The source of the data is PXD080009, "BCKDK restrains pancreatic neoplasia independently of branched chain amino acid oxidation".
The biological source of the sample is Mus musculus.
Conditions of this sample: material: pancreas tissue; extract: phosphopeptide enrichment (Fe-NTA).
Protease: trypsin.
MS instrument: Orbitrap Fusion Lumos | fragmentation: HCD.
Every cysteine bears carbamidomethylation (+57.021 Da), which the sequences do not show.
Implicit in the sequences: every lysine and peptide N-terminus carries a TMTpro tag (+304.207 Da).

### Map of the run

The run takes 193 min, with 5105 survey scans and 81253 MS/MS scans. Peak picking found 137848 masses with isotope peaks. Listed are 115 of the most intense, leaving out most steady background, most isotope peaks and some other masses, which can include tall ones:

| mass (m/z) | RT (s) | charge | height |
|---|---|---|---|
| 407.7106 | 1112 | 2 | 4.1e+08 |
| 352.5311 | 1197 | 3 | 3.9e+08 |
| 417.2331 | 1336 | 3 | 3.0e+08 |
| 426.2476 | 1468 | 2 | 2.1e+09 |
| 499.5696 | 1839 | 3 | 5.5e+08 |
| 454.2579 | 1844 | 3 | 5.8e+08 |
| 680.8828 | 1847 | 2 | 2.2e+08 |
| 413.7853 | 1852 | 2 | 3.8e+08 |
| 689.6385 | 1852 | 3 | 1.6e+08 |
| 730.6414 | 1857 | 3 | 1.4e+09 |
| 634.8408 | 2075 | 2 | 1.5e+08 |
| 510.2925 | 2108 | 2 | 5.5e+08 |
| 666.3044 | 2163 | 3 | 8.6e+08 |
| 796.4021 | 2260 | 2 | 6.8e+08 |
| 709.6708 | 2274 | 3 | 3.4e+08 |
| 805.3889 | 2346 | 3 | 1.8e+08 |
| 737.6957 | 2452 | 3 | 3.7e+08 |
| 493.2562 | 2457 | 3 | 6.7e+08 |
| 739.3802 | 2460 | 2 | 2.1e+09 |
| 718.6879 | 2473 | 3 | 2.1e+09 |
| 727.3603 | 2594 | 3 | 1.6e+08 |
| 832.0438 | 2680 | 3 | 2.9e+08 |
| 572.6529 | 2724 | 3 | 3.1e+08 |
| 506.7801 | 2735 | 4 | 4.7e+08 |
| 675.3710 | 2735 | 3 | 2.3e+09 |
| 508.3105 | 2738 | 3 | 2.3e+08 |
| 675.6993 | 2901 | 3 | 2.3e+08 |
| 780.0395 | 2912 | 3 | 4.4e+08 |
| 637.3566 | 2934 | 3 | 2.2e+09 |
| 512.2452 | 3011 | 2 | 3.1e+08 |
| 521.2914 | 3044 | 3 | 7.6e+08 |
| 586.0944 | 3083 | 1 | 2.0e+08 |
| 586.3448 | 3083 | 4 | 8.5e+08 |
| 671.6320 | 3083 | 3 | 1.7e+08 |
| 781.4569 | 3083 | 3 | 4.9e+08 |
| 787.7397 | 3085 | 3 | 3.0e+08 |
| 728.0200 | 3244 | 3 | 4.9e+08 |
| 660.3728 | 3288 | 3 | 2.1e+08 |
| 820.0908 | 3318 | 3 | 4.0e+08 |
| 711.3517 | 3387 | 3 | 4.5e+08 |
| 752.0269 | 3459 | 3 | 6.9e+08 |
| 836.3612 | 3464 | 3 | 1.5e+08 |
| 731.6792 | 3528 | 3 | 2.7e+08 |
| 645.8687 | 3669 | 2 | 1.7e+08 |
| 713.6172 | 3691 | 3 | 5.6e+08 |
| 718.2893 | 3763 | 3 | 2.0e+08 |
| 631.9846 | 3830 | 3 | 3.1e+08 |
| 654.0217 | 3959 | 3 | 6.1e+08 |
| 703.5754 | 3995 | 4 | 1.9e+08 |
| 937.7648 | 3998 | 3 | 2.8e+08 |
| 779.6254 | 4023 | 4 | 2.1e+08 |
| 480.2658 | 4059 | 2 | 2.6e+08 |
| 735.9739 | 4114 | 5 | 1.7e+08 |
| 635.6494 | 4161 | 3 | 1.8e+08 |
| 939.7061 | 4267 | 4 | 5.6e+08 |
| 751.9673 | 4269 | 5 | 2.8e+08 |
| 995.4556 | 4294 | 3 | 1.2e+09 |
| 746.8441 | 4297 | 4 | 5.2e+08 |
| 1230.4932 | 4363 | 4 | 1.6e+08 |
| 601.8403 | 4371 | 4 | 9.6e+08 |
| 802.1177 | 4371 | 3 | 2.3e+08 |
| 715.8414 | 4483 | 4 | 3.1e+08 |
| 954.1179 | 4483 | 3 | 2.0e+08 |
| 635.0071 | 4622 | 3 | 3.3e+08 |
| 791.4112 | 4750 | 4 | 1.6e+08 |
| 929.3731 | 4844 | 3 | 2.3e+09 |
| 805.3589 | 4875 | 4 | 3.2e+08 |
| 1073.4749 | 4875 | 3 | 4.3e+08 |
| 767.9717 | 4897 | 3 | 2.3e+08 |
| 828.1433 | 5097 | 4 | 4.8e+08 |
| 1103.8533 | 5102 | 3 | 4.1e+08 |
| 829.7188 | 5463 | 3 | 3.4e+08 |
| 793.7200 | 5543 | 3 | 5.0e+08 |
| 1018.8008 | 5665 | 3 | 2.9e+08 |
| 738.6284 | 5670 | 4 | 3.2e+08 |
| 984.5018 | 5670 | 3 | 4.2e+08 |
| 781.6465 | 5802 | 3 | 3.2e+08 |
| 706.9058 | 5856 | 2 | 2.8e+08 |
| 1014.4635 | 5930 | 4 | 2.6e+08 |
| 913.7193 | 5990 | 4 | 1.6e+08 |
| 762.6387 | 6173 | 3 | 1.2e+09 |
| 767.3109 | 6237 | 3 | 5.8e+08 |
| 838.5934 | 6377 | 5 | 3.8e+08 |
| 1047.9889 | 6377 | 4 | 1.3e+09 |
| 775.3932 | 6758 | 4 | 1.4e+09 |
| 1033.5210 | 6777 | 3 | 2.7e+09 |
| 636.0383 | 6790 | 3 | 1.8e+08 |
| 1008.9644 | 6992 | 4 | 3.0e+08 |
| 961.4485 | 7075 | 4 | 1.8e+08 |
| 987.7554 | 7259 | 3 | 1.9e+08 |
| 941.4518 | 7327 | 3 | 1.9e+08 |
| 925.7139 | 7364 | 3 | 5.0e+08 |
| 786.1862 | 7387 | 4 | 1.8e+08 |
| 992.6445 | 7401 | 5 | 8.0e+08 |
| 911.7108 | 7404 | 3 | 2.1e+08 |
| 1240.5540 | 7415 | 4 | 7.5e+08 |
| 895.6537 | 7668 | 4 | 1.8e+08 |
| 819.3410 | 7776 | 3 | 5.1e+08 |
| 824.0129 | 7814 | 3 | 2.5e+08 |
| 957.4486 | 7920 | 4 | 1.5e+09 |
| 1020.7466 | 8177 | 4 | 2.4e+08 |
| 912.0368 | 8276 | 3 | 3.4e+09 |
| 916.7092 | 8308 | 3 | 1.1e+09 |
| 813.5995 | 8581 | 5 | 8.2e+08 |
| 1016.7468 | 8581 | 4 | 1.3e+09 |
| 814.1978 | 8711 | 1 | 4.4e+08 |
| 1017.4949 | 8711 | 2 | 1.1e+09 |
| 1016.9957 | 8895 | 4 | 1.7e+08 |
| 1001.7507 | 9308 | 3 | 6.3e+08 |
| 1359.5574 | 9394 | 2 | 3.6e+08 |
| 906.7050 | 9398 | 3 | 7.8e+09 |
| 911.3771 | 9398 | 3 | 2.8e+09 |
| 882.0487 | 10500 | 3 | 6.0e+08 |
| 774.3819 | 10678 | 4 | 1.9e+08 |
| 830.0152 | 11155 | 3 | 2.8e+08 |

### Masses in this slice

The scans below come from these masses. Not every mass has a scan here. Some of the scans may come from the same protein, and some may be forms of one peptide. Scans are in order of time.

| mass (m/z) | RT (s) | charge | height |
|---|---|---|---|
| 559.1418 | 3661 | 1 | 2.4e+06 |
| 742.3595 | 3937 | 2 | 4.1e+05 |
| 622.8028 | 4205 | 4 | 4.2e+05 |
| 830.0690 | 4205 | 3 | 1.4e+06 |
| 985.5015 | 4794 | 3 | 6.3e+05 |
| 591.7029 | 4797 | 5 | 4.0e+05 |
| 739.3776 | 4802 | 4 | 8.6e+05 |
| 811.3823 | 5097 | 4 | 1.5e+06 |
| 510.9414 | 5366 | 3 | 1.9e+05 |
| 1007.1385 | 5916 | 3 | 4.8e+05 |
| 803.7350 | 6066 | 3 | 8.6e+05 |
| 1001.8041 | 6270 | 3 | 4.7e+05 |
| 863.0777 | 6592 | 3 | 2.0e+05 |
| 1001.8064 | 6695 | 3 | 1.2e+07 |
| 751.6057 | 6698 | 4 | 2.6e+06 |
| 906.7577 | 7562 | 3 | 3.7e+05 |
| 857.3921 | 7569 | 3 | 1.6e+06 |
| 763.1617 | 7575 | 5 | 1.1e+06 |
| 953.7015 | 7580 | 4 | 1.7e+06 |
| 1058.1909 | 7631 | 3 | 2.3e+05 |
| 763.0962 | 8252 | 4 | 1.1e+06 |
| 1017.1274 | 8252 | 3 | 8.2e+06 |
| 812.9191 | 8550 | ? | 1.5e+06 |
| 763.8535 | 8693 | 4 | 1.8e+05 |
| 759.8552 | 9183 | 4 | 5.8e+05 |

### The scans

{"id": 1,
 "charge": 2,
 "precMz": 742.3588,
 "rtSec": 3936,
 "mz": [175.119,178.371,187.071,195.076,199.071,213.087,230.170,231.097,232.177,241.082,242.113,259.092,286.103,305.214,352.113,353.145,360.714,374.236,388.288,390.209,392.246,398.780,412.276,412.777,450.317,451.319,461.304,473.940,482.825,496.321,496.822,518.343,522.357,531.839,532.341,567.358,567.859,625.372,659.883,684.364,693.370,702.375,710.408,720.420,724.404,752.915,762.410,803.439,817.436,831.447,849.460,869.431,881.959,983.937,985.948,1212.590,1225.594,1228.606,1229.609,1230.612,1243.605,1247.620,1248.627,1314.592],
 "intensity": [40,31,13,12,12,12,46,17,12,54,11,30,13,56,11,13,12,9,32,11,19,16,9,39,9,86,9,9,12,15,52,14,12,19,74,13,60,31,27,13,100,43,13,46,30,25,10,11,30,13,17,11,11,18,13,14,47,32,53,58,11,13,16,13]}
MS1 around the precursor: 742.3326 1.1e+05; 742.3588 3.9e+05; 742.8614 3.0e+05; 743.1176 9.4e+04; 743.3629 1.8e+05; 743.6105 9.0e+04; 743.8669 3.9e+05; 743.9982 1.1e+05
Assignments: prec-H3PO4^2+ (693.370), whole tag (305.214), y1 (175.119), b1 (392.246), y9-H3PO4 (831.447), b6-H3PO4 (869.431), y8 (762.410)
Best candidate: SYS(+79.97)SASLASAR
Match probability: 75%
Source protein: UPF0688 protein C1orf174 homolog (Q80WR5), if the peptide is right

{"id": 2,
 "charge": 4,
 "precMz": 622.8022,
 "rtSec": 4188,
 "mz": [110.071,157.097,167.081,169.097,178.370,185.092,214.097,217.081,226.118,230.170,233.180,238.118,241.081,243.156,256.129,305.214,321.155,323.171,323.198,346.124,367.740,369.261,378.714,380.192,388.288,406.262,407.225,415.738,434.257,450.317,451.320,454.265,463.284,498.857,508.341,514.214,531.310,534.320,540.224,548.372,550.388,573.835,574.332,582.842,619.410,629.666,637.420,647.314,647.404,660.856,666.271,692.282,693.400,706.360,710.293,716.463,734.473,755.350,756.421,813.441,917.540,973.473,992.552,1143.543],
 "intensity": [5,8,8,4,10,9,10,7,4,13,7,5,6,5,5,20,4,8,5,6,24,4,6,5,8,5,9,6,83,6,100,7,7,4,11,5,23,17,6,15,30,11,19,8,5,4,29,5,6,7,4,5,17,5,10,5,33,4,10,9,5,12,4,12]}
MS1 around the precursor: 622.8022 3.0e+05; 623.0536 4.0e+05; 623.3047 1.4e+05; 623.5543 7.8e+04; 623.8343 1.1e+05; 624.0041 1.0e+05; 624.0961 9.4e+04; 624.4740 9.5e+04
Assignments: y1 (451.320), b1 (434.257), y4 (734.473), y2 (550.388), y3 (637.420), y4^2+ (367.740), b2 (531.310), whole tag (305.214), b6 (973.473), b8-H3PO4 (1143.543), b4 (756.421), b5 (813.441), internal-PS (185.092), internal-PPQ (323.171), internal-PS-CO (157.097), internal-PS-H2O (167.081), internal-SE (217.081), internal-SEE (346.124), internal-PPQGC (540.224), a1 (406.262), y4-H2O (716.463), internal-PPQG (380.192), internal-PASEE (514.214), internal-PAS-H2O (238.118), internal-PAS (256.129), y3-H2O (619.410), y6 (992.552), internal-PQ (226.118), internal-PA (169.097)
Best candidate: EPPQGCST(+79.97)PASEEPSVK
Match probability: 50%
Runners-up: EPPQGCSTPAS(+79.97)EEPSVK (25%); EPPQGCS(+79.97)TPASEEPSVK (20%)
The peaks do not settle the modification site.
Source protein: UPF0688 protein C1orf174 homolog (Q80WR5)

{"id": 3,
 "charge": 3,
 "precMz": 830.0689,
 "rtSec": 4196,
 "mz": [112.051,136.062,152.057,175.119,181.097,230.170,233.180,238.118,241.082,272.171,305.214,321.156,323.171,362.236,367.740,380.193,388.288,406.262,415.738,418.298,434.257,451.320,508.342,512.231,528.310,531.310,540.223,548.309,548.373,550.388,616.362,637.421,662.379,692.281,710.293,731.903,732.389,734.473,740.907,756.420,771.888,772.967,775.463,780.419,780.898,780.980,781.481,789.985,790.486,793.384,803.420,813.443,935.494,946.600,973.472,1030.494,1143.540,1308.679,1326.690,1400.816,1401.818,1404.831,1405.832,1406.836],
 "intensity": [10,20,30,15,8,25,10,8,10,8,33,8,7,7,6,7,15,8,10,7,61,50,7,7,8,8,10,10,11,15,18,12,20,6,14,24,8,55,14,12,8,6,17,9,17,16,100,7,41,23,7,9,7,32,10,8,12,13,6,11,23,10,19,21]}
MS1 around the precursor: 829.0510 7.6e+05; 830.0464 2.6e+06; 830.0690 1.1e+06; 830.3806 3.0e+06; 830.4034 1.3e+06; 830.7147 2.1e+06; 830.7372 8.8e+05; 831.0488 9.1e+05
Assignments: b1 (434.257), y4 (734.473), y1 (451.320), whole tag (305.214), y2 (550.388), y3 (637.421), b4 (756.420), b8-H3PO4 (1143.540), internal-PPQGC (540.223), b6 (973.472), b5 (813.443), a1 (406.262), b2 (531.310), internal-PPQ (323.171), internal-PPQG (380.193), y4^2+ (367.740)
Best candidate: EPPQGCST(+79.97)PASEEPSVK
Match probability: 50%
Runners-up: EPPQGCS(+79.97)TPASEEPSVK (25%); EPPQGCSTPAS(+79.97)EEPSVK (20%)
The peaks do not settle the modification site.
Source protein: UPF0688 protein C1orf174 homolog (Q80WR5)

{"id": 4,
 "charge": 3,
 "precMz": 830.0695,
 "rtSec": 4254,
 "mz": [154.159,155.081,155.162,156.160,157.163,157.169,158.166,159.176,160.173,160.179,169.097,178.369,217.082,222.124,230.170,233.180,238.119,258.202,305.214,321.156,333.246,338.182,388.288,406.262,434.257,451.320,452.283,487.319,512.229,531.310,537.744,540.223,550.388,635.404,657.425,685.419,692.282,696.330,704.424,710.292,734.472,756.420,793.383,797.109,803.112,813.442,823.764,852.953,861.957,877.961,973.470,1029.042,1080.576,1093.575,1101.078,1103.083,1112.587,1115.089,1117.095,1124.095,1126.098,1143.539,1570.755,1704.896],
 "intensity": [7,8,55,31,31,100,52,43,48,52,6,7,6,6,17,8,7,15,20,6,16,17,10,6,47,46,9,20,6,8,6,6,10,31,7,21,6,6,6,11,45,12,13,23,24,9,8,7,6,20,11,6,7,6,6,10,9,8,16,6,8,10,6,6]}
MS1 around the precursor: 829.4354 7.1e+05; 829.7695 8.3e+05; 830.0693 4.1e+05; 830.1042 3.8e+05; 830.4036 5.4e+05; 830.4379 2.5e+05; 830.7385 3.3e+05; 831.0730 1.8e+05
Assignments: b1 (434.257), y1 (451.320), y4 (734.472), whole tag (305.214), b4 (756.420), b6 (973.470), y2 (550.388), b8-H3PO4 (1143.539), b5 (813.442), b2 (531.310), a1 (406.262)
Best candidate: EPPQGCST(+79.97)PASEEPSVK
Match probability: 45%
Runners-up: EPPQGCS(+79.97)TPASEEPSVK (30%); EPPQGCSTPAS(+79.97)EEPSVK (20%)
The peaks do not settle the modification site.
Source protein: UPF0688 protein C1orf174 homolog (Q80WR5)

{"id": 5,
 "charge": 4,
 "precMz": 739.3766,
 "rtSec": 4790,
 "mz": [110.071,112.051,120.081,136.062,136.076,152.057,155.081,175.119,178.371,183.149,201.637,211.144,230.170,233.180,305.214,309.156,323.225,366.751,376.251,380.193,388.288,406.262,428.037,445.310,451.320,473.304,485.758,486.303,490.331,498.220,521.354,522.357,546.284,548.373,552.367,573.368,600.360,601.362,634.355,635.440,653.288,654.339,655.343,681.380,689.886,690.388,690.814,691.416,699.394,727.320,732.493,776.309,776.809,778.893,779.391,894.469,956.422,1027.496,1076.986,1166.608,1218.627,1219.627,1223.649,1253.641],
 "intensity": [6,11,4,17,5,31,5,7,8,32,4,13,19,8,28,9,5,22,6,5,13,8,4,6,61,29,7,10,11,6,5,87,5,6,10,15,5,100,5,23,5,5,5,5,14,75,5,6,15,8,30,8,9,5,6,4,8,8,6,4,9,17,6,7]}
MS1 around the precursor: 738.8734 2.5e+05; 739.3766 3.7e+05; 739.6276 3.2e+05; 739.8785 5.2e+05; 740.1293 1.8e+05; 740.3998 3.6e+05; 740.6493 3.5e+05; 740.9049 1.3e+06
Assignments: b3 (601.362), y2 (522.357), y1 (451.320), internal-PI-CO (183.149), y4 (732.493), b2 (473.304), whole tag (305.214), y3 (635.440), y4^2+ (366.751), a3 (573.368), internal-PI (211.144), internal-PPN (309.156), b18-H3PO4^2+ (1027.496), b10 (1253.641), b13-H3PO4^2+ isotope (779.391), a2 (445.310), internal-PGVED (498.220), imm. H (110.071), internal-PPNA (380.193), b13-H3PO4^2+ (778.893), internal-PG (155.081), b9 (1166.608)
Best candidate: PAQPPNAGESPHS(+79.97)PGVEDAPIAK
Match probability: 75%
Runners-up: PAQPPNAGES(+79.97)PHSPGVEDAPIAK (15%)
The peaks do not settle the modification site.
Source protein: LIM domain and actin-binding protein 1 (Lima1, Q9ERG0)

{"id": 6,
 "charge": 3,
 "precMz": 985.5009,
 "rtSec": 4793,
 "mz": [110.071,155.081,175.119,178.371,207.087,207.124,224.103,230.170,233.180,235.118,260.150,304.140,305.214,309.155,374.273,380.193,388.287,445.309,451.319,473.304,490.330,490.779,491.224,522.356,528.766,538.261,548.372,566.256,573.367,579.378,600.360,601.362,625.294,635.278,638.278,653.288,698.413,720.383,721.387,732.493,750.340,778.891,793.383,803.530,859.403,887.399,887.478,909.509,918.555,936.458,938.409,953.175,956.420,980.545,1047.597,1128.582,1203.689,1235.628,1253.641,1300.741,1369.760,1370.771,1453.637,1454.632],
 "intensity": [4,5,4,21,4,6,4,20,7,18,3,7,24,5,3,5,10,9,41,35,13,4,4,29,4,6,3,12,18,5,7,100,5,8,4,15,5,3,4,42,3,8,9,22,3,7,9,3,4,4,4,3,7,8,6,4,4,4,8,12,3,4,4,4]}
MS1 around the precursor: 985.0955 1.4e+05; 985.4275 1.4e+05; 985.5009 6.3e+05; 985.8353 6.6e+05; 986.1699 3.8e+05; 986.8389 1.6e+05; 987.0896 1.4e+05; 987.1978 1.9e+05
Assignments: b3 (601.362), y4 (732.493), y1 (451.319), b2 (473.304), y2 (522.356), whole tag (305.214), y5 (803.530), internal-PH (235.118), a3 (573.367), y10 (1300.741), internal-PPNAGE (566.256), a2 (445.309), b13-H3PO4^2+ (778.891), b7 (980.545), b10 (1253.641), internal-PH-CO (207.124), y7 (1047.597), internal-PPN (309.155), internal-PPNA (380.193), internal-PG (155.081), b4 (698.413), b10-H2O (1235.628), imm. H (110.071), y6 (918.555), y11-H3PO4 isotope (1370.771), y20-H3PO4^2+ (1128.582), y9 (1203.689), y11-H3PO4 (1369.760), b6 (909.509), a1 (374.273)
Best candidate: PAQPPNAGESPHS(+79.97)PGVEDAPIAK
Match probability: 95%
Source protein: LIM domain and actin-binding protein 1 (Lima1, Q9ERG0)

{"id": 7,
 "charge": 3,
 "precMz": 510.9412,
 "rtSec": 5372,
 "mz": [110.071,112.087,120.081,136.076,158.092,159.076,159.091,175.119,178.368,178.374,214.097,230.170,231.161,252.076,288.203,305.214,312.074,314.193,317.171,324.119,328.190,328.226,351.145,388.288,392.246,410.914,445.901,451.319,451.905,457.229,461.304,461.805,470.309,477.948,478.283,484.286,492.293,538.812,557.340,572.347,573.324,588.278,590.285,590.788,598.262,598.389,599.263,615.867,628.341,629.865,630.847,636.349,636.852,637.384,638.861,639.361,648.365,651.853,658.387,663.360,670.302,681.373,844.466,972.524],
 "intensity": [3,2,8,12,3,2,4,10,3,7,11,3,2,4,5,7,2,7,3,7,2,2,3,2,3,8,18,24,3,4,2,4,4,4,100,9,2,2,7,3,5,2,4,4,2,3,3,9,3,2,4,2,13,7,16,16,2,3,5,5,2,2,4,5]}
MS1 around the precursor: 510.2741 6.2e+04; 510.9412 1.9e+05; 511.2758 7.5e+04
Assignments: prec-H3PO4^3+ (478.283), y1 (175.119), y5-H3PO4 (557.340), whole tag (305.214), y6-H3PO4 (658.387), y2 (288.203), y8-H3PO4 (972.524), b7-H3PO4^2+ (573.324), y7-H3PO4 (844.466), imm. W (159.091), y4-H3PO4 (470.309), b2-NH3 (572.347), y1-NH3 (158.092), b8-H3PO4^2+ (629.865), imm. R-NH3 (112.087), b6^2+ (538.812), b1^2+ (231.161)
Best candidate: RQWTSLS(+79.97)LR
Match probability: 98%
Source protein: LIM domain and actin-binding protein 1 (Lima1, Q9ERG0)

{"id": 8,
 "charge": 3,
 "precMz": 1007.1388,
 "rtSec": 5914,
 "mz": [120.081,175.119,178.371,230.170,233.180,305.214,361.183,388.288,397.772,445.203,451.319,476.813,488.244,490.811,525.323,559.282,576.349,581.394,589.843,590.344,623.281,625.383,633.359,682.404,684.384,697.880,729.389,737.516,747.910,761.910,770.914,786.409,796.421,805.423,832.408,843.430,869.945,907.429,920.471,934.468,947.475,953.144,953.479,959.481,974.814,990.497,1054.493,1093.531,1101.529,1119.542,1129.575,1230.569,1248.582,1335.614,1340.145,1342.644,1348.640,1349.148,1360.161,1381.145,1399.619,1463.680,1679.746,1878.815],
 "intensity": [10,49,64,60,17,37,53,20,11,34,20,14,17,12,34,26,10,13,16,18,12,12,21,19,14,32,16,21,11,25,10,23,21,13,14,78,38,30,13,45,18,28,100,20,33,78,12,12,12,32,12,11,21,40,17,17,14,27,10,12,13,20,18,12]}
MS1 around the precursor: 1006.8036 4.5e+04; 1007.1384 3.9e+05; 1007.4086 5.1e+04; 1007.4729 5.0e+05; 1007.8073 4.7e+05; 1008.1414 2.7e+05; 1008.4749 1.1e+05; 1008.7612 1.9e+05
Assignments: y10-CH4SO (990.497), y9-CH4SO (843.430), y1 (175.119), b11-H3PO4^2+ (934.468), y13-CH4SO (1335.614), b10-H3PO4^2+ (869.945), whole tag (305.214), b4-H3PO4^2+ (525.323), b7-H3PO4^2+ (697.880), y11-CH4SO (1119.542), y9 (907.429), y5-CH4SO (559.282), b8-H3PO4^2+ (761.910), y8-CH4SO (786.409), y12-CH4SO (1248.582), b1 (737.516), b6-H3PO4^2+ (633.359), y14-CH4SO (1463.680), b5-H3PO4^2+ isotope (590.344), y16-CH4SO (1679.746), y4-CH4SO (488.244), y7-CH4SO (729.389), b5-H3PO4^2+ (589.843), y13 (1399.619), b9-H3PO4^2+ (805.423), y5 (623.281), b15-H3PO4^2+ (1093.531), b3^2+ (490.811), y10 (1054.493), b2^2+ (397.772), imm. F (120.081)
Best candidate: KGWS(+79.97)ESEQSEEFGGGIATM(+15.99)ER
Match probability: 98%
Source protein: LIM domain and actin-binding protein 1 (Lima1, Q9ERG0)

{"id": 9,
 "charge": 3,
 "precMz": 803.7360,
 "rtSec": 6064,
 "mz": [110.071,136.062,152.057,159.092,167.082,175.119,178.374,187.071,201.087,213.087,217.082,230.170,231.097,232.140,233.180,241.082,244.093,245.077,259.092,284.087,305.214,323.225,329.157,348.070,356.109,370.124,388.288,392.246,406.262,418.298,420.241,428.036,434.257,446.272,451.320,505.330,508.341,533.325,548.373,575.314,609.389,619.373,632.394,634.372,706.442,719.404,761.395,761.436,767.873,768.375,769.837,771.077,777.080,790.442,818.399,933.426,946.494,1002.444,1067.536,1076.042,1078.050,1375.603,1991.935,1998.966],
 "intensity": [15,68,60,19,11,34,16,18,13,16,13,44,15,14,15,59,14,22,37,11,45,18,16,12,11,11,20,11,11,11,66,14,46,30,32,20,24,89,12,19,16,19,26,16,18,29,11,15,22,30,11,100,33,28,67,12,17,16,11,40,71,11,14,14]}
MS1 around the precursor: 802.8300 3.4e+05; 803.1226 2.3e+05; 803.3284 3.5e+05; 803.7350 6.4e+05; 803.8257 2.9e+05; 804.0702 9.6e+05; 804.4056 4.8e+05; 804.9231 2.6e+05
Assignments: prec-H3PO4^3+ (771.077), b2 (533.325), y7 (818.399), b1 (420.241), whole tag (305.214), y1 (175.119), y4 (446.272), b3 (719.404), b4 (790.442), a2 (505.330), y5 (575.314), imm. W (159.092), y14-H3PO4^2+ (946.494), y9-H3PO4 (1002.444), y2 (232.140), y8 (933.426), a1 (392.246), y11-H3PO4^2+ (761.395)
Best candidate: DLWASKS(+79.97)DNEETLGR
Match probability: 85%
Runners-up: DLWAS(+79.97)KSDNEETLGR (10%)
The peaks do not settle the modification site.
Source protein: LIM domain and actin-binding protein 1 (Lima1, Q9ERG0)

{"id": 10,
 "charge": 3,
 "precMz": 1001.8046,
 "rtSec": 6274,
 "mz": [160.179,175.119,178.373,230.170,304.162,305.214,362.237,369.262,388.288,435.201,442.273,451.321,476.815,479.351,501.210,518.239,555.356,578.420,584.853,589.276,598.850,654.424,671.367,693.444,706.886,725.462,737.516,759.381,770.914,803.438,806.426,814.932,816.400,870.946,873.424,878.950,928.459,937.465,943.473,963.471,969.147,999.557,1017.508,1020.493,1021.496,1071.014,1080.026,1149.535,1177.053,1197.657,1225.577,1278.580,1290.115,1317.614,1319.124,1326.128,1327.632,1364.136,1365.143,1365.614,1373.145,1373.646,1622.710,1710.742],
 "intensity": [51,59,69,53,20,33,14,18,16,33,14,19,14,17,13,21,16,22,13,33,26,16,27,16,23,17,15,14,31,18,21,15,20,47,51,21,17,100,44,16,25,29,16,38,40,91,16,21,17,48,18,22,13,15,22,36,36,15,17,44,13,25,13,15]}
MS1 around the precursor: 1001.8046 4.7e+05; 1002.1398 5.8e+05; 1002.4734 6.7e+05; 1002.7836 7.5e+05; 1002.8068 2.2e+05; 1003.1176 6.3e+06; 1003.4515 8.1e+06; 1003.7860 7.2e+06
Assignments: y1 (175.119), y9-H3PO4 (873.424), y13-H3PO4 (1365.614), b11^2+ (943.473), y10-H3PO4 isotope (1021.496), y10-H3PO4 (1020.493), whole tag (305.214), y3 (435.201), y5-H3PO4 (589.276), b8^2+ (770.914), b5^2+ (598.850), prec-H3PO4^3+ (969.147), b7^2+ (706.886), y12-H3PO4 (1278.580), b10^2+ (878.950), y11-H3PO4 (1149.535), y4-H3PO4 (518.239), y8-H3PO4 (816.400), y2 (304.162), b1^2+ (369.262), b1 (737.516), y7-H3PO4 (759.381), y15-H3PO4 (1622.710)
Best candidate: KGWSESEQSEEFGGGIAT(+79.97)MER
Match probability: 99%
Source protein: LIM domain and actin-binding protein 1 (Lima1, Q9ERG0)

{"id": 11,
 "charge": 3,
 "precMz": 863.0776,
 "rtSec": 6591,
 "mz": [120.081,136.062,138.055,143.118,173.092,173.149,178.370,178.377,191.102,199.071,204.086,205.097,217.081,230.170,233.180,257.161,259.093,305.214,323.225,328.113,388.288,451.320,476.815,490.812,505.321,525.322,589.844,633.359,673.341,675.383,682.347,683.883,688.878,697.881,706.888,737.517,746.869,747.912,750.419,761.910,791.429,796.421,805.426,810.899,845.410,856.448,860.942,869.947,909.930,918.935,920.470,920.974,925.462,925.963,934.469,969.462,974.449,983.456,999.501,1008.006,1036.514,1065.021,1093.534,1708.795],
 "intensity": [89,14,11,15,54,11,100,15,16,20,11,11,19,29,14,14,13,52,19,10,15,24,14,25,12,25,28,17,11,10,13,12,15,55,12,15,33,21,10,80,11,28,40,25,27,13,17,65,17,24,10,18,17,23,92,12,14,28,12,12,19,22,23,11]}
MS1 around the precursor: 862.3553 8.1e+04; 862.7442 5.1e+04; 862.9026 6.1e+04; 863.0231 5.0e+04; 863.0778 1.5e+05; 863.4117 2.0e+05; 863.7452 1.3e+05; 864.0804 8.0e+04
Against scan 8, the neutral mass is about 432.18 Da lighter. Recurring here: scan 8's b1 and b3^2+. Shifted by that mass: scan 8's y5 to 191.102 (y2 here).
Assignments: b11-H3PO4^2+ (934.469), imm. F (120.081), b8-H3PO4^2+ (761.910), b10-H3PO4^2+ (869.947), b7-H3PO4^2+ (697.881), y2-H2O (173.092), whole tag (305.214), b9-H3PO4^2+ (805.426), b7^2+ (746.869), b11^2+ (983.456), b5-H3PO4^2+ (589.844), b9-H2O^2+ (845.410), b4-H3PO4^2+ (525.322), b8^2+ (810.899), b3^2+ (490.812), b10^2+ (918.935), b15-H3PO4^2+ (1093.534), b14-H3PO4^2+ (1065.021), internal-ES-H2O (199.071), internal-ES (217.081), b13-H3PO4^2+ (1036.514), b6-H3PO4^2+ (633.359), b10-H2O^2+ (909.930), y2 (191.102), b1 (737.517), b11-H2O^2+ (974.449), internal-EE (259.093), b6^2+ (682.347), b12-H3PO4^2+ (1008.006), b6-H2O^2+ (673.341), internal-FG (205.097)
Best candidate: KGWS(+79.97)ESEQSEEFGGGIAT
Match probability: 99%
Source protein: LIM domain and actin-binding protein 1 (Lima1, Q9ERG0)

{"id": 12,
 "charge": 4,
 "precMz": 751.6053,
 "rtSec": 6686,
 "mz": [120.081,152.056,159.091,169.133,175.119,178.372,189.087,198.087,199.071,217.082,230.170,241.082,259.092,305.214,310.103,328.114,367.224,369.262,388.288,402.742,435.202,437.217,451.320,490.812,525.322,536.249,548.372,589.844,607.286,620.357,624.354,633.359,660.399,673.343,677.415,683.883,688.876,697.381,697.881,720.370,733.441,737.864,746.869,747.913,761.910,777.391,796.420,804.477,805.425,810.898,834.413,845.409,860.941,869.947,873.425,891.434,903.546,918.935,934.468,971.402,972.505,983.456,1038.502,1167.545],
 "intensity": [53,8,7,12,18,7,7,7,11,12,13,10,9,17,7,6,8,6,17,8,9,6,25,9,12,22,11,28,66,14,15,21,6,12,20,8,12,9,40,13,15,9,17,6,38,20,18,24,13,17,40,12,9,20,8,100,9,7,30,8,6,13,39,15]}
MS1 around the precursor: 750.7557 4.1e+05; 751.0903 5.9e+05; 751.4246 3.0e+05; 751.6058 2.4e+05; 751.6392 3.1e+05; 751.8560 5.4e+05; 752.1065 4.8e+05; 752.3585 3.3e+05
Same neutral mass as scan 10, at another charge, but 7 min later. A modification may sit on another residue here, which would move the fragments between the two sites. Recurring here: that scan's b1^2+, y1 and y3.
Assignments: y9 (891.434), y5 (607.286), imm. F (120.081), b7-H3PO4^2+ (697.881), y8 (834.413), y10 (1038.502), b8-H3PO4^2+ (761.910), b11-H3PO4^2+ (934.468), b5-H3PO4^2+ (589.844), y4 (536.249), b6-H3PO4^2+ (633.359), b10-H3PO4^2+ (869.947), y7 (777.391), y1 (175.119), b7^2+ (746.869), whole tag (305.214), b8^2+ (810.898), y11 (1167.545), b11^2+ (983.456), y6 (720.370), b9-H3PO4^2+ (805.425), b6-H2O^2+ (673.343), b4-H3PO4^2+ (525.322), b9-H2O^2+ (845.409), internal-ES (217.082), internal-ES-H2O (199.071), internal-EE-H2O (241.082), y3 (435.202), internal-EE (259.092), b7-H2O^2+ (737.864), b3^2+ (490.812), y9-H2O (873.425), imm. W (159.091), internal-ES-CO (189.087), b10^2+ (918.935), y9-H2O^2+ (437.217), b1^2+ (369.262)
Best candidate: KGWS(+79.97)ESEQSEEFGGGIATMER
Match probability: 98%
Source protein: LIM domain and actin-binding protein 1 (Lima1, Q9ERG0)

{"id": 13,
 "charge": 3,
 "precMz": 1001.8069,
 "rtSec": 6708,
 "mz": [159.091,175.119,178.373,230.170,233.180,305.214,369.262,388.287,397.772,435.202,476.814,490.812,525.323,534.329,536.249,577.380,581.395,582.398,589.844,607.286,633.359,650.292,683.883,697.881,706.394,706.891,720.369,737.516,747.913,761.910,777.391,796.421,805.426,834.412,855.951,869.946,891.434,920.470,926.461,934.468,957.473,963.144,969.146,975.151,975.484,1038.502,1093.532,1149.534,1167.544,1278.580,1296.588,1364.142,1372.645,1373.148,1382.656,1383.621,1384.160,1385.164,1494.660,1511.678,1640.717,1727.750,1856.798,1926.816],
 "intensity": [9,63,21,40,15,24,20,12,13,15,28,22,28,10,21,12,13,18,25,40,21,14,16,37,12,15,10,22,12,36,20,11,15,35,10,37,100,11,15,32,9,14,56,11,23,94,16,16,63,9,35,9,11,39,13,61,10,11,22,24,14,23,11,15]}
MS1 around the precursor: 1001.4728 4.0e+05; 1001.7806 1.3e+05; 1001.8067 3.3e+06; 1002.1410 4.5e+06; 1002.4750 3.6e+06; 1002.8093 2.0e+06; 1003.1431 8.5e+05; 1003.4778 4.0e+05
Same neutral mass as scan 12, in a different charge state and at about the same time. The peaks in common include scan 12's y4, y5, y6, y7, y8, y9, y10 and y11.
Assignments: y9 (891.434), y10 (1038.502), y11 (1167.544), y1 (175.119), y13 (1383.621), prec-H3PO4^3+ (969.146), y5 (607.286), b10-H3PO4^2+ (869.946), b7-H3PO4^2+ (697.881), b8-H3PO4^2+ (761.910), y8 (834.412), y12 (1296.588), b11-H3PO4^2+ (934.468), b4-H3PO4^2+ (525.323), b5-H3PO4^2+ (589.844), whole tag (305.214), y14 (1511.678), y16 (1727.750), y14-NH3 (1494.660), b3^2+ (490.812), b1 (737.516), b6-H3PO4^2+ (633.359), y4 (536.249), b1^2+ (369.262), y7 (777.391), b15-H3PO4^2+ (1093.532), y11-H2O (1149.534), b9-H3PO4^2+ (805.426), y3 (435.202), y15 (1640.717), b2^2+ (397.772), y17 (1856.798), y6 (720.369), y12-H2O (1278.580), imm. W (159.091)
Best candidate: KGWS(+79.97)ESEQSEEFGGGIATMER
Match probability: 99%
Source protein: LIM domain and actin-binding protein 1 (Lima1, Q9ERG0)

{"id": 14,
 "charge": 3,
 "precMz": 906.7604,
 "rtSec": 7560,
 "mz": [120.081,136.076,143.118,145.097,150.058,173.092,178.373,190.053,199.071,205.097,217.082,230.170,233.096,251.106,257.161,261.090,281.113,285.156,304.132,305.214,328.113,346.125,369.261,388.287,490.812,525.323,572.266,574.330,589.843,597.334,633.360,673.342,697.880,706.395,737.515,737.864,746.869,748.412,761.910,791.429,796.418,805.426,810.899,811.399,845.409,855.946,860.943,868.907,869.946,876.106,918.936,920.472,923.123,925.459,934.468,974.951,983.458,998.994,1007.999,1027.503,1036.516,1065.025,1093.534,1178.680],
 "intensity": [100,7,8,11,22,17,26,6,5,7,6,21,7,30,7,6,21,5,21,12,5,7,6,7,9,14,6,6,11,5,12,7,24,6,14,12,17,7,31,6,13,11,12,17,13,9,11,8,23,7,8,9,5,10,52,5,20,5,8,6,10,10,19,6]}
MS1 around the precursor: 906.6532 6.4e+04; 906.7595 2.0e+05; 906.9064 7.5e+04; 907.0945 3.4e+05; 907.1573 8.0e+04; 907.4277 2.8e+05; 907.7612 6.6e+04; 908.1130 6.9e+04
Relative to scan 11, this peptide measures about 131.05 Da heavier. Shared peaks include that scan's b1, b3^2+, b7^2+, b8^2+, b10^2+ and b11^2+.
Assignments: imm. F (120.081), b11-H3PO4^2+ (934.468), b8-H3PO4^2+ (761.910), y2 (251.106), b7-H3PO4^2+ (697.880), b10-H3PO4^2+ (869.946), y1 (150.058), y3-H2O (304.132), b11^2+ (983.458), b15-H3PO4^2+ (1093.534), internal-AT (173.092), b7^2+ (746.869), b8^2+ isotope (811.399), b4-H3PO4^2+ (525.323), b1 (737.515), b9-H2O^2+ (845.409), b7-H2O^2+ (737.864), b6-H3PO4^2+ (633.360), b8^2+ (810.899), whole tag (305.214), b9-H3PO4^2+ (805.426), b5-H3PO4^2+ (589.843), internal-AT-CO (145.097), b14-H3PO4^2+ (1065.025), b13-H3PO4^2+ (1036.516), b3^2+ (490.812), b10^2+ (918.936), b12-H3PO4^2+ (1007.999), internal-ESE (346.125), internal-FG (205.097), b6-H2O^2+ (673.342), y2-H2O (233.096), b1^2+ (369.261), b5-H3PO4 (1178.680), internal-ES (217.082), internal-GGGI (285.156), b11-NH3^2+ (974.951), internal-ESE-H2O (328.113), internal-ES-H2O (199.071)
Best candidate: KGWS(+79.97)ESEQSEEFGGGIATM
Match probability: 98%
Source protein: LIM domain and actin-binding protein 1 (Lima1, Q9ERG0)

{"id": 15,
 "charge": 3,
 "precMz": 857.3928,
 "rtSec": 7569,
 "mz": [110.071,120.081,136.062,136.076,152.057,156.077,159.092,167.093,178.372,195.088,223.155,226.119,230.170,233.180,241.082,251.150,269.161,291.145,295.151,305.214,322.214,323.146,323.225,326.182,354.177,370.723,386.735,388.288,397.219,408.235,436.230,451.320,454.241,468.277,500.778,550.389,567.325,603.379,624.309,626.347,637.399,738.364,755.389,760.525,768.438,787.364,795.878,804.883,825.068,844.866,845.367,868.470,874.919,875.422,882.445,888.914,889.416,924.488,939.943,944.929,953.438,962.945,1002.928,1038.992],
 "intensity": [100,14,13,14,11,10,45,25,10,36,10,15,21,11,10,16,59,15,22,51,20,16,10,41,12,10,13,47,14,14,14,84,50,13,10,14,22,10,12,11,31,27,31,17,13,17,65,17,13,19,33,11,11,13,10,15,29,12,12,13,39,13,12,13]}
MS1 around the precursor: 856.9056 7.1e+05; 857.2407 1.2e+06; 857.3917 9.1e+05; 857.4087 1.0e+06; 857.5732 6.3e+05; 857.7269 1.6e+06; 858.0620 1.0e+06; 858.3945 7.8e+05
Assignments: imm. H (110.071), b11-H3PO4^2+ (795.878), y2 (269.161), whole tag (305.214), y5 (454.241), imm. W (159.092), y3 (326.182), b13-H3PO4^2+ (953.438), internal-GH (195.088), b11^2+ isotope (845.367), b12-H3PO4^2+ isotope (889.416), b10-H3PO4^2+ (738.364), internal-GH-CO (167.093), y6 (567.325), b3-H3PO4^2+ (322.214), b11^2+ (844.866), internal-GAGH (323.146), y2-H2O (251.150), b12-H3PO4^2+ (888.914), y4 (397.219), b4-H3PO4^2+ (386.735), b8-H3PO4^2+ (624.309), y8 (882.445), b6-H3PO4^2+ (500.778)
Best candidate: RLS(+79.97)ENNCSLDDWEIGAGHL
Match probability: 99%
Source protein: LIM domain and actin-binding protein 1 (Lima1, Q9ERG0)

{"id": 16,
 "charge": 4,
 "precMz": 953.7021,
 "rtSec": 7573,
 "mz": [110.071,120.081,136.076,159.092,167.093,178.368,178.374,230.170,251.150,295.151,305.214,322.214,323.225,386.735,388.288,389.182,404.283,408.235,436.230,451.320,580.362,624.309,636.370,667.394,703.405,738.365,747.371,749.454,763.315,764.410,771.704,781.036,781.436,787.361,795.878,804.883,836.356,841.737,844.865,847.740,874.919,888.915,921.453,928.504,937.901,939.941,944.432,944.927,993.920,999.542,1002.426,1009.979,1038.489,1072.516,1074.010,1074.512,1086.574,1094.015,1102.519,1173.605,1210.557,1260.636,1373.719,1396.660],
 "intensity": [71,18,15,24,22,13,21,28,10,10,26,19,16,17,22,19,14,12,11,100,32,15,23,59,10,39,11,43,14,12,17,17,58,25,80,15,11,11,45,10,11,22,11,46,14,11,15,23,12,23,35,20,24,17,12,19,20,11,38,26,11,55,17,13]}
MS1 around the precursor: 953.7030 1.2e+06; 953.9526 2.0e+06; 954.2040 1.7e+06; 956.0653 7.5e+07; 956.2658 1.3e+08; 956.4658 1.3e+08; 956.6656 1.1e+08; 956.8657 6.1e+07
Assignments: y1 (451.320), b11-H3PO4^2+ (795.878), imm. H (110.071), y3 (667.394), y4 (781.436), y9 (1260.636), y5 (928.504), b11^2+ (844.865), b10-H3PO4^2+ (738.365), b17-H3PO4^2+ (1102.519), b13^2+ (1002.426), y2 (580.362), whole tag (305.214), y8 (1173.605), imm. W (159.092), b15-H3PO4^2+ (1038.489), y6 (999.542), b12-H3PO4^2+ (888.915), y7 (1086.574), b14-H3PO4^2+ (1009.979), b3-H3PO4^2+ (322.214), b16-H3PO4^2+ isotope (1074.512), imm. F (120.081), b4-H3PO4^2+ (386.735), y10 (1373.719), b8-H3PO4^2+ (624.309), b12^2+ (937.901), b13-NH3^2+ (993.920), b16-H3PO4^2+ (1074.010), y4-NH3 (764.410), b11-NH3^2+ (836.356), internal-HL (251.150)
Best candidate: RLS(+79.97)ENNCSLDDWEIGAGHLSSSAFNSEK
Match probability: 95%
Source protein: LIM domain and actin-binding protein 1 (Lima1, Q9ERG0)

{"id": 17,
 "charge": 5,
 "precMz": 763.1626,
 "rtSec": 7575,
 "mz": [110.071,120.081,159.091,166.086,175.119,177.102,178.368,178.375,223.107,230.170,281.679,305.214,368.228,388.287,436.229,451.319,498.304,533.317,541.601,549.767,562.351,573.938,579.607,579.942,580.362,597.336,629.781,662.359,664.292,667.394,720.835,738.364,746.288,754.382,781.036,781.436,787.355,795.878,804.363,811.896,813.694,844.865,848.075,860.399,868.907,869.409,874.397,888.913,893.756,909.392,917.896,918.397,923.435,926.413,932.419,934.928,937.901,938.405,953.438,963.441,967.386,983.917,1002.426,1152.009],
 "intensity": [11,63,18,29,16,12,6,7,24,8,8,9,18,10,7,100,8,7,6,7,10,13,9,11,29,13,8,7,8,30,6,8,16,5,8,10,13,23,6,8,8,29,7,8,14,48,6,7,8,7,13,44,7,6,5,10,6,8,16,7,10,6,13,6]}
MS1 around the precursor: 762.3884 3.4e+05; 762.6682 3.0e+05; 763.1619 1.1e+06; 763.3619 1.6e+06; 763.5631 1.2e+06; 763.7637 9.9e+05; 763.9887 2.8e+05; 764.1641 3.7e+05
Same neutral mass as scan 16, in a different charge state and at about the same time. The peaks in common include that scan's b11^2+, b12^2+, b13^2+, y1, y2, y3 and y4.
Assignments: y1 (451.319), imm. F (120.081), y3 (667.394), b11^2+ (844.865), y2 (580.362), b11-H3PO4^2+ (795.878), imm. W (159.091), b13-H3PO4^2+ (953.438), b13^2+ (1002.426), b10^2+ (787.355), imm. H (110.071), y2-H2O (562.351), y4 (781.436), whole tag (305.214), b10-H3PO4^2+ (738.364), b18^3+ (813.694), b12^2+ isotope (938.405), b7^2+ (629.781), y2-H2O^2+ (281.679), b8-H2O^2+ (664.292), b6^2+ (549.767), b12-H3PO4^2+ (888.913), b9-H2O^2+ (720.835), b12^2+ (937.901)
Best candidate: RLS(+79.97)ENNCSLDDWEIGAGHLSSSAFNSEK
Match probability: 85%
Source protein: LIM domain and actin-binding protein 1 (Lima1, Q9ERG0)

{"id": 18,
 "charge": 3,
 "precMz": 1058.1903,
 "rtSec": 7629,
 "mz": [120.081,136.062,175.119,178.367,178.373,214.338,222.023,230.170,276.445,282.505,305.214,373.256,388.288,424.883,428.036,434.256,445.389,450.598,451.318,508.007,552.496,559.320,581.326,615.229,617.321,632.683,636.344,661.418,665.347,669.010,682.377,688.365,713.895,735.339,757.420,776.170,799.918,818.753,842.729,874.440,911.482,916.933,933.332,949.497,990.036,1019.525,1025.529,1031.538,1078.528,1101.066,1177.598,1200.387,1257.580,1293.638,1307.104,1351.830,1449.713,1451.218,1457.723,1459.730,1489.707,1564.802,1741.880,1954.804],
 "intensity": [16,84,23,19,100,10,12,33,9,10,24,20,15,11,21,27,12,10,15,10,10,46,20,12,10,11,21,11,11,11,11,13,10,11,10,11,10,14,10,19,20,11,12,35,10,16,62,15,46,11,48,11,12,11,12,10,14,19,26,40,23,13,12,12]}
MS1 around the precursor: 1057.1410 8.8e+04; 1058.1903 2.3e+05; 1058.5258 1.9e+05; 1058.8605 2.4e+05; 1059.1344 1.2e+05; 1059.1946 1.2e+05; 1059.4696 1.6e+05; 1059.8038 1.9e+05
Assignments: b6 (1025.529), y10 (1177.598), y9 (1078.528), y5 (559.320), b11-H3PO4^2+ (949.497), b1 (434.256), whole tag (305.214), y13-H3PO4 (1489.707), y1 (175.119), y3 (373.256), b5 (911.482), b2 (581.326), y7 (874.440), imm. F (120.081), y6 (688.365), b3 (682.377), b14-H3PO4^2+ (1101.066)
Best candidate: EFTTQNQKS(+79.97)QDVGFWEGEVVR
Match probability: 99%
Source protein: LIM domain and actin-binding protein 1 (Lima1, Q9ERG0)

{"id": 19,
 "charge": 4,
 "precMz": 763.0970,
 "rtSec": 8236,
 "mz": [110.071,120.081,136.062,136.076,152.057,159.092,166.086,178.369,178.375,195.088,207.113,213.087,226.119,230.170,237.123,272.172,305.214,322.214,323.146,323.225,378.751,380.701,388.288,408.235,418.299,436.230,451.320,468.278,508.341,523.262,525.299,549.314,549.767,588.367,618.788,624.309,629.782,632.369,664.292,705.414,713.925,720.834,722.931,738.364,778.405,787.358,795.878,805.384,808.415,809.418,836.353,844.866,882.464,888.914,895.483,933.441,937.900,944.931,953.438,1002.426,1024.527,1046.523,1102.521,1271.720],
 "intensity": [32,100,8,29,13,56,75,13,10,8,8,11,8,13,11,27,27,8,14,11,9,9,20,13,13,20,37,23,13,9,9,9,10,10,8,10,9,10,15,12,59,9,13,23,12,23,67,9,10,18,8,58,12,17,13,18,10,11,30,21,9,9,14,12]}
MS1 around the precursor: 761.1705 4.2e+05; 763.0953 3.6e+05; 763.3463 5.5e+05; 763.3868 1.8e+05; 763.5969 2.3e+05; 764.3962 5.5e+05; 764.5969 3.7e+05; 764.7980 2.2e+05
Relative to scan 15, the neutral mass is about 479.20 Da heavier. Shared peaks include scan 15's b11^2+. Moved by the same mass: scan 15's y3 to 805.384 (y8 here), y5 to 933.441 (y10 here), y6 to 1046.523 (y11 here).
Assignments: imm. F (120.081), y1 (166.086), b11-H3PO4^2+ (795.878), b11^2+ (844.866), imm. W (159.092), imm. H (110.071), b13-H3PO4^2+ (953.438), whole tag (305.214), b10^2+ (787.358), b10-H3PO4^2+ (738.364), b13^2+ (1002.426), y10 (933.441), b12-H3PO4^2+ (888.914), b8-H2O^2+ (664.292), b17-H3PO4^2+ (1102.521), internal-GAGH (323.146), y2 (237.123), b8-H3PO4^2+ (624.309), b6^2+ (549.767), b12^2+ (937.900), b7^2+ (629.782), b9-H2O^2+ (720.834), y8 (805.384), y11 (1046.523), internal-GH (195.088), b11-NH3^2+ (836.353), b3-H3PO4^2+ (322.214)
Best candidate: RLS(+79.97)ENNCSLDDWEIGAGHLSSSAF
Match probability: 98%
Source protein: LIM domain and actin-binding protein 1 (Lima1, Q9ERG0)

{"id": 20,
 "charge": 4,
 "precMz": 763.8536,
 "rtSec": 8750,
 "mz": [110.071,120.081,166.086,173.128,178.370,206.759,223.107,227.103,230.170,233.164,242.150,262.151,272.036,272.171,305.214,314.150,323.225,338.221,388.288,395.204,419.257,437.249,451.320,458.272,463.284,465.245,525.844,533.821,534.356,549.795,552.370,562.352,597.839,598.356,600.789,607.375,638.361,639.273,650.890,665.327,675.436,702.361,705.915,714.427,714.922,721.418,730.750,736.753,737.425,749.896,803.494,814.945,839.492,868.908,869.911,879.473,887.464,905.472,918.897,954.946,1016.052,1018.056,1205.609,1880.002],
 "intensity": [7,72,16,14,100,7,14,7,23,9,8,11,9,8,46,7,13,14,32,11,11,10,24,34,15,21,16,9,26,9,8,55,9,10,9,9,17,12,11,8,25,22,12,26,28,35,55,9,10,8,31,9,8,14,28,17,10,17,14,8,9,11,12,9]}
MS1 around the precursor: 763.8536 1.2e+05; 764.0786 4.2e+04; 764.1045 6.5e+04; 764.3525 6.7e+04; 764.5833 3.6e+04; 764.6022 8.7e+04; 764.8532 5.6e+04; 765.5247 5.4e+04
Assignments: imm. F (120.081), b3 (562.352), whole tag (305.214), y4 (458.272), b5 (803.494), a3 (534.356), b4 (675.436), y6 (702.361), y6-CH4SO (638.361), b2 (463.284), b9-H3PO4 (1205.609), y2 (262.151)
Best candidate: ASVLQMDS(+79.97)SIFLDDDSNQPM(+15.99)PVSR
Match probability: 45%
Runners-up: ASVLQMDSS(+79.97)IFLDDDSNQPM(+15.99)PVSR (25%); ASVLQMDSSIFLDDDS(+79.97)NQPM(+15.99)PVSR (15%)
The peaks do not settle the modification site.
Source protein: UPF0688 protein C1orf174 homolog (Q80WR5)

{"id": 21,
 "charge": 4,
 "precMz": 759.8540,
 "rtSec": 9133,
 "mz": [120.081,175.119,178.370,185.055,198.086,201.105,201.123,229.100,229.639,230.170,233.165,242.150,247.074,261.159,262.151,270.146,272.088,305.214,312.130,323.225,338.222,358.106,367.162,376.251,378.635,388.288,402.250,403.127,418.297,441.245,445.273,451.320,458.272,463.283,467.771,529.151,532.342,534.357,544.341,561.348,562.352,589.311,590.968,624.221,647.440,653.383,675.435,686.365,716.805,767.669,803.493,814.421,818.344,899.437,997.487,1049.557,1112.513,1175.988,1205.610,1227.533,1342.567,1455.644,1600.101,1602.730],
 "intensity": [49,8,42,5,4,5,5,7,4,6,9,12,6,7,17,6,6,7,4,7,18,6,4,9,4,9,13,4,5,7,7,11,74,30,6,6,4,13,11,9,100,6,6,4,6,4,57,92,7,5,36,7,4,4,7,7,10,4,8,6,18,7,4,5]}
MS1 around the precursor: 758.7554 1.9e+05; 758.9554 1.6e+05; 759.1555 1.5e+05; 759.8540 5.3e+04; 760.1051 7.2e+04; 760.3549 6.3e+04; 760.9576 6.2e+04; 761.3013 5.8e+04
Assignments: b3 (562.352), y6 (686.365), y4 (458.272), b4 (675.435), imm. F (120.081), b5 (803.493), b2 (463.283), y12-H3PO4 (1342.567), y2 (262.151), a3 (534.357), internal-LQ (242.150), b3-H2O (544.341), y10-H3PO4 (1112.513), b1 (376.251), internal-IF-CO (233.165), y1 (175.119), b9-H2O (1205.610), whole tag (305.214), y4-NH3 (441.245), y9-H3PO4 (997.487), internal-PM (229.100), b7 (1049.557), b2-H2O (445.273), internal-IF (261.159), y7 (814.421), y13-H3PO4 (1455.644), y5 (589.311), y11-H3PO4 (1227.533), internal-MD (247.074), a4 (647.440), y14-H3PO4 (1602.730), internal-PM-CO (201.105), internal-SI (201.123), y4^2+ (229.639)
Best candidate: ASVLQMDSSIFLDDDS(+79.97)NQPMPVSR
Match probability: 99%
Source protein: UPF0688 protein C1orf174 homolog (Q80WR5)

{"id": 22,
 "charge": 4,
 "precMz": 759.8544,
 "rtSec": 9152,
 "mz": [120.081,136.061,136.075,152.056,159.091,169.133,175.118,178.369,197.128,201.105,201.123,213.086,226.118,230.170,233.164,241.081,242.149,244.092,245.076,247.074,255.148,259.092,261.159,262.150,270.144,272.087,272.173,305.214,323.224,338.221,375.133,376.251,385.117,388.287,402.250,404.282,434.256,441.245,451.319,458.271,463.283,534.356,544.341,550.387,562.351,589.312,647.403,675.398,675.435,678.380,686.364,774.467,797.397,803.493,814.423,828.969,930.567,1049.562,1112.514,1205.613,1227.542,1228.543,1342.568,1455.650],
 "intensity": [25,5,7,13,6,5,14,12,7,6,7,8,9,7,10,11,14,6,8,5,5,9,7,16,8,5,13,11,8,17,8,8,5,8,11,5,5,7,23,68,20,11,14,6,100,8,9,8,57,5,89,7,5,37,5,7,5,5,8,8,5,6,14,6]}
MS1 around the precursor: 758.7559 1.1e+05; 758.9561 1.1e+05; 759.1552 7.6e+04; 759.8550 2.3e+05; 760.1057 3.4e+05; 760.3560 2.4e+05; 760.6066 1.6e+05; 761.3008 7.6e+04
Same precursor as scan 21 and at about the same time. Shared peaks include that scan's b5, b7, y1, y2, y4, y5, y6 and y7.
Assignments: b3 (562.351), y6 (686.364), y4 (458.271), b4 (675.435), b5 (803.493), imm. F (120.081), b2 (463.283), y2 (262.150), y12-H3PO4 (1342.568), internal-LQ (242.149), y1 (175.118), b3-H2O (544.341), whole tag (305.214), a3 (534.356), internal-IF-CO (233.164), internal-QP (226.118), b9-H2O (1205.613), b1 (376.251), y10-H3PO4 (1112.514), internal-QMD (375.133), y5 (589.312), internal-SI (201.123), y4-NH3 (441.245), internal-PV (197.128), internal-IF (261.159), y13-H3PO4 (1455.650), y11-H3PO4 isotope (1228.543), b7 (1049.562), internal-MD (247.074), y11-H3PO4 (1227.542), internal-PV-CO (169.133), y7 (814.423), y7-NH3 (797.397)
Best candidate: ASVLQMDSSIFLDDDS(+79.97)NQPMPVSR
Match probability: 98%
Source protein: UPF0688 protein C1orf174 homolog (Q80WR5)

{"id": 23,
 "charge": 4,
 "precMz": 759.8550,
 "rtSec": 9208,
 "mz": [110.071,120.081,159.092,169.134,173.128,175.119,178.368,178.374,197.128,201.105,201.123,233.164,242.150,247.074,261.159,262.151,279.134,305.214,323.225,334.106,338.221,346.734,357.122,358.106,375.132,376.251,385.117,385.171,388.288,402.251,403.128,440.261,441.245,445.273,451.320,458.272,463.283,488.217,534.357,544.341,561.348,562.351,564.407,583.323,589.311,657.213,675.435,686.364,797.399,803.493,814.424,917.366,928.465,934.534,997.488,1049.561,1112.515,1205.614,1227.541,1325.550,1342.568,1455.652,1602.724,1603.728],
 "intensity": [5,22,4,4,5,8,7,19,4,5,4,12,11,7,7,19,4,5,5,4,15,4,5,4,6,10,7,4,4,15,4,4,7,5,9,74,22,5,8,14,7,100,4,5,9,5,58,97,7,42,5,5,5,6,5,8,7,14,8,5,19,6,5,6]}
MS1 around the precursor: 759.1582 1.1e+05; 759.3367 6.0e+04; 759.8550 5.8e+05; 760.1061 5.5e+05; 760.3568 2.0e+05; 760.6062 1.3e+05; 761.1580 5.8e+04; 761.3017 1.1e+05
The same precursor as scan 22. Recurring here: scan 22's b5, b7, y1, y2, y4, y5, y6 and y7.
Assignments: b3 (562.351), y6 (686.364), y4 (458.272), b4 (675.435), b5 (803.493), b2 (463.283), imm. F (120.081), y12-H3PO4 (1342.568), y2 (262.151), b9-H2O (1205.614), b3-H2O (544.341), internal-IF-CO (233.164), internal-LQ (242.150), b1 (376.251), y5 (589.311), a3 (534.357), y1 (175.119), y11-H3PO4 (1227.541), b7 (1049.561), y4-NH3 (441.245), y10-H3PO4 (1112.515), internal-MD (247.074), internal-IF (261.159), y7-NH3 (797.399), y14-H3PO4 isotope (1603.728), y13-H3PO4 (1455.652), b6 (934.534), internal-QMD (375.132), internal-SI-CO (173.128), internal-LQMD (488.217), y8 (928.465), y9-H3PO4 (997.488), whole tag (305.214), y7 (814.424), b2-H2O (445.273), y14-H3PO4 (1602.724), internal-PV (197.128), internal-MDS (334.106), internal-PV-CO (169.134), y4-H2O (440.261), internal-SI (201.123)
Best candidate: ASVLQMDSSIFLDDDS(+79.97)NQPMPVSR
Match probability: 99%
Source protein: UPF0688 protein C1orf174 homolog (Q80WR5)

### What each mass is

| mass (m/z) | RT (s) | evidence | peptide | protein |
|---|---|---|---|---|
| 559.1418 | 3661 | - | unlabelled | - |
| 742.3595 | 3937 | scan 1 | SYS(+79.97)SASLASAR (uncertain) | UPF0688 protein C1orf174 homolog (Q80WR5), if the peptide is right |
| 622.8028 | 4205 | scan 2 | EPPQGCST(+79.97)PASEEPSVK (site uncertain) | UPF0688 protein C1orf174 homolog (Q80WR5) |
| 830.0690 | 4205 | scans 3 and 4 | EPPQGCST(+79.97)PASEEPSVK (site uncertain) | UPF0688 protein C1orf174 homolog (Q80WR5) |
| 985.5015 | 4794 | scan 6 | PAQPPNAGESPHS(+79.97)PGVEDAPIAK | Lima1 |
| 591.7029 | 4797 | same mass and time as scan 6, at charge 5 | PAQPPNAGESPHS(+79.97)PGVEDAPIAK | Lima1 |
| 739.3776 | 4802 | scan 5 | PAQPPNAGESPHS(+79.97)PGVEDAPIAK (site uncertain) | Lima1 |
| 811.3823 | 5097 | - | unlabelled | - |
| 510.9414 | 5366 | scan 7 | RQWTSLS(+79.97)LR | Lima1 |
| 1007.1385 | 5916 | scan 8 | KGWS(+79.97)ESEQSEEFGGGIATM(+15.99)ER | Lima1 |
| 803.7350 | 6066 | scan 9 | DLWASKS(+79.97)DNEETLGR (site uncertain) | Lima1 |
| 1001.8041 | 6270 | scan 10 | KGWSESEQSEEFGGGIAT(+79.97)MER | Lima1 |
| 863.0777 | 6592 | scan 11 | KGWS(+79.97)ESEQSEEFGGGIAT | Lima1 |
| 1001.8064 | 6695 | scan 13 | KGWS(+79.97)ESEQSEEFGGGIATMER | Lima1 |
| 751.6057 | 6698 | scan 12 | KGWS(+79.97)ESEQSEEFGGGIATMER | Lima1 |
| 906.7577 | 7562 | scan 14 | KGWS(+79.97)ESEQSEEFGGGIATM | Lima1 |
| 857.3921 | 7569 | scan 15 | RLS(+79.97)ENNCSLDDWEIGAGHL | Lima1 |
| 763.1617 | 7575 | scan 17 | RLS(+79.97)ENNCSLDDWEIGAGHLSSSAFNSEK | Lima1 |
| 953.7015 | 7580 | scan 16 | RLS(+79.97)ENNCSLDDWEIGAGHLSSSAFNSEK | Lima1 |
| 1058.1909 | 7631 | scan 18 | EFTTQNQKS(+79.97)QDVGFWEGEVVR | Lima1 |
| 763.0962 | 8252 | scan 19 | RLS(+79.97)ENNCSLDDWEIGAGHLSSSAF | Lima1 |
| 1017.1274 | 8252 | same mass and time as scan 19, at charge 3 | RLS(+79.97)ENNCSLDDWEIGAGHLSSSAF | Lima1 |
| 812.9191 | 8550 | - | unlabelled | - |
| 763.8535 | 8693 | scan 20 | ASVLQMDS(+79.97)SIFLDDDSNQPM(+15.99)PVSR (site uncertain) | UPF0688 protein C1orf174 homolog (Q80WR5) |
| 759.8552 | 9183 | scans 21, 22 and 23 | ASVLQMDSSIFLDDDS(+79.97)NQPMPVSR | UPF0688 protein C1orf174 homolog (Q80WR5) |

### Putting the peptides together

- Scans 2, 3, 4, 20, 21, 22 and 23: 2 peptides of UPF0688 protein C1orf174 homolog (Q80WR5). These scans cover residues 112-128 and 165-188 of its 230 residues. Scan 1 may belong here too.
- Scans 5, 6, 7, 8, 9, 10, 11, 12, 13, 14, 15, 16, 17, 18 and 19: 10 peptides of LIM domain and actin-binding protein 1 (Lima1, Q9ERG0). These scans cover residues 9-17, 223-250, 461-498, 612-632 and 712-732 of its 753 residues.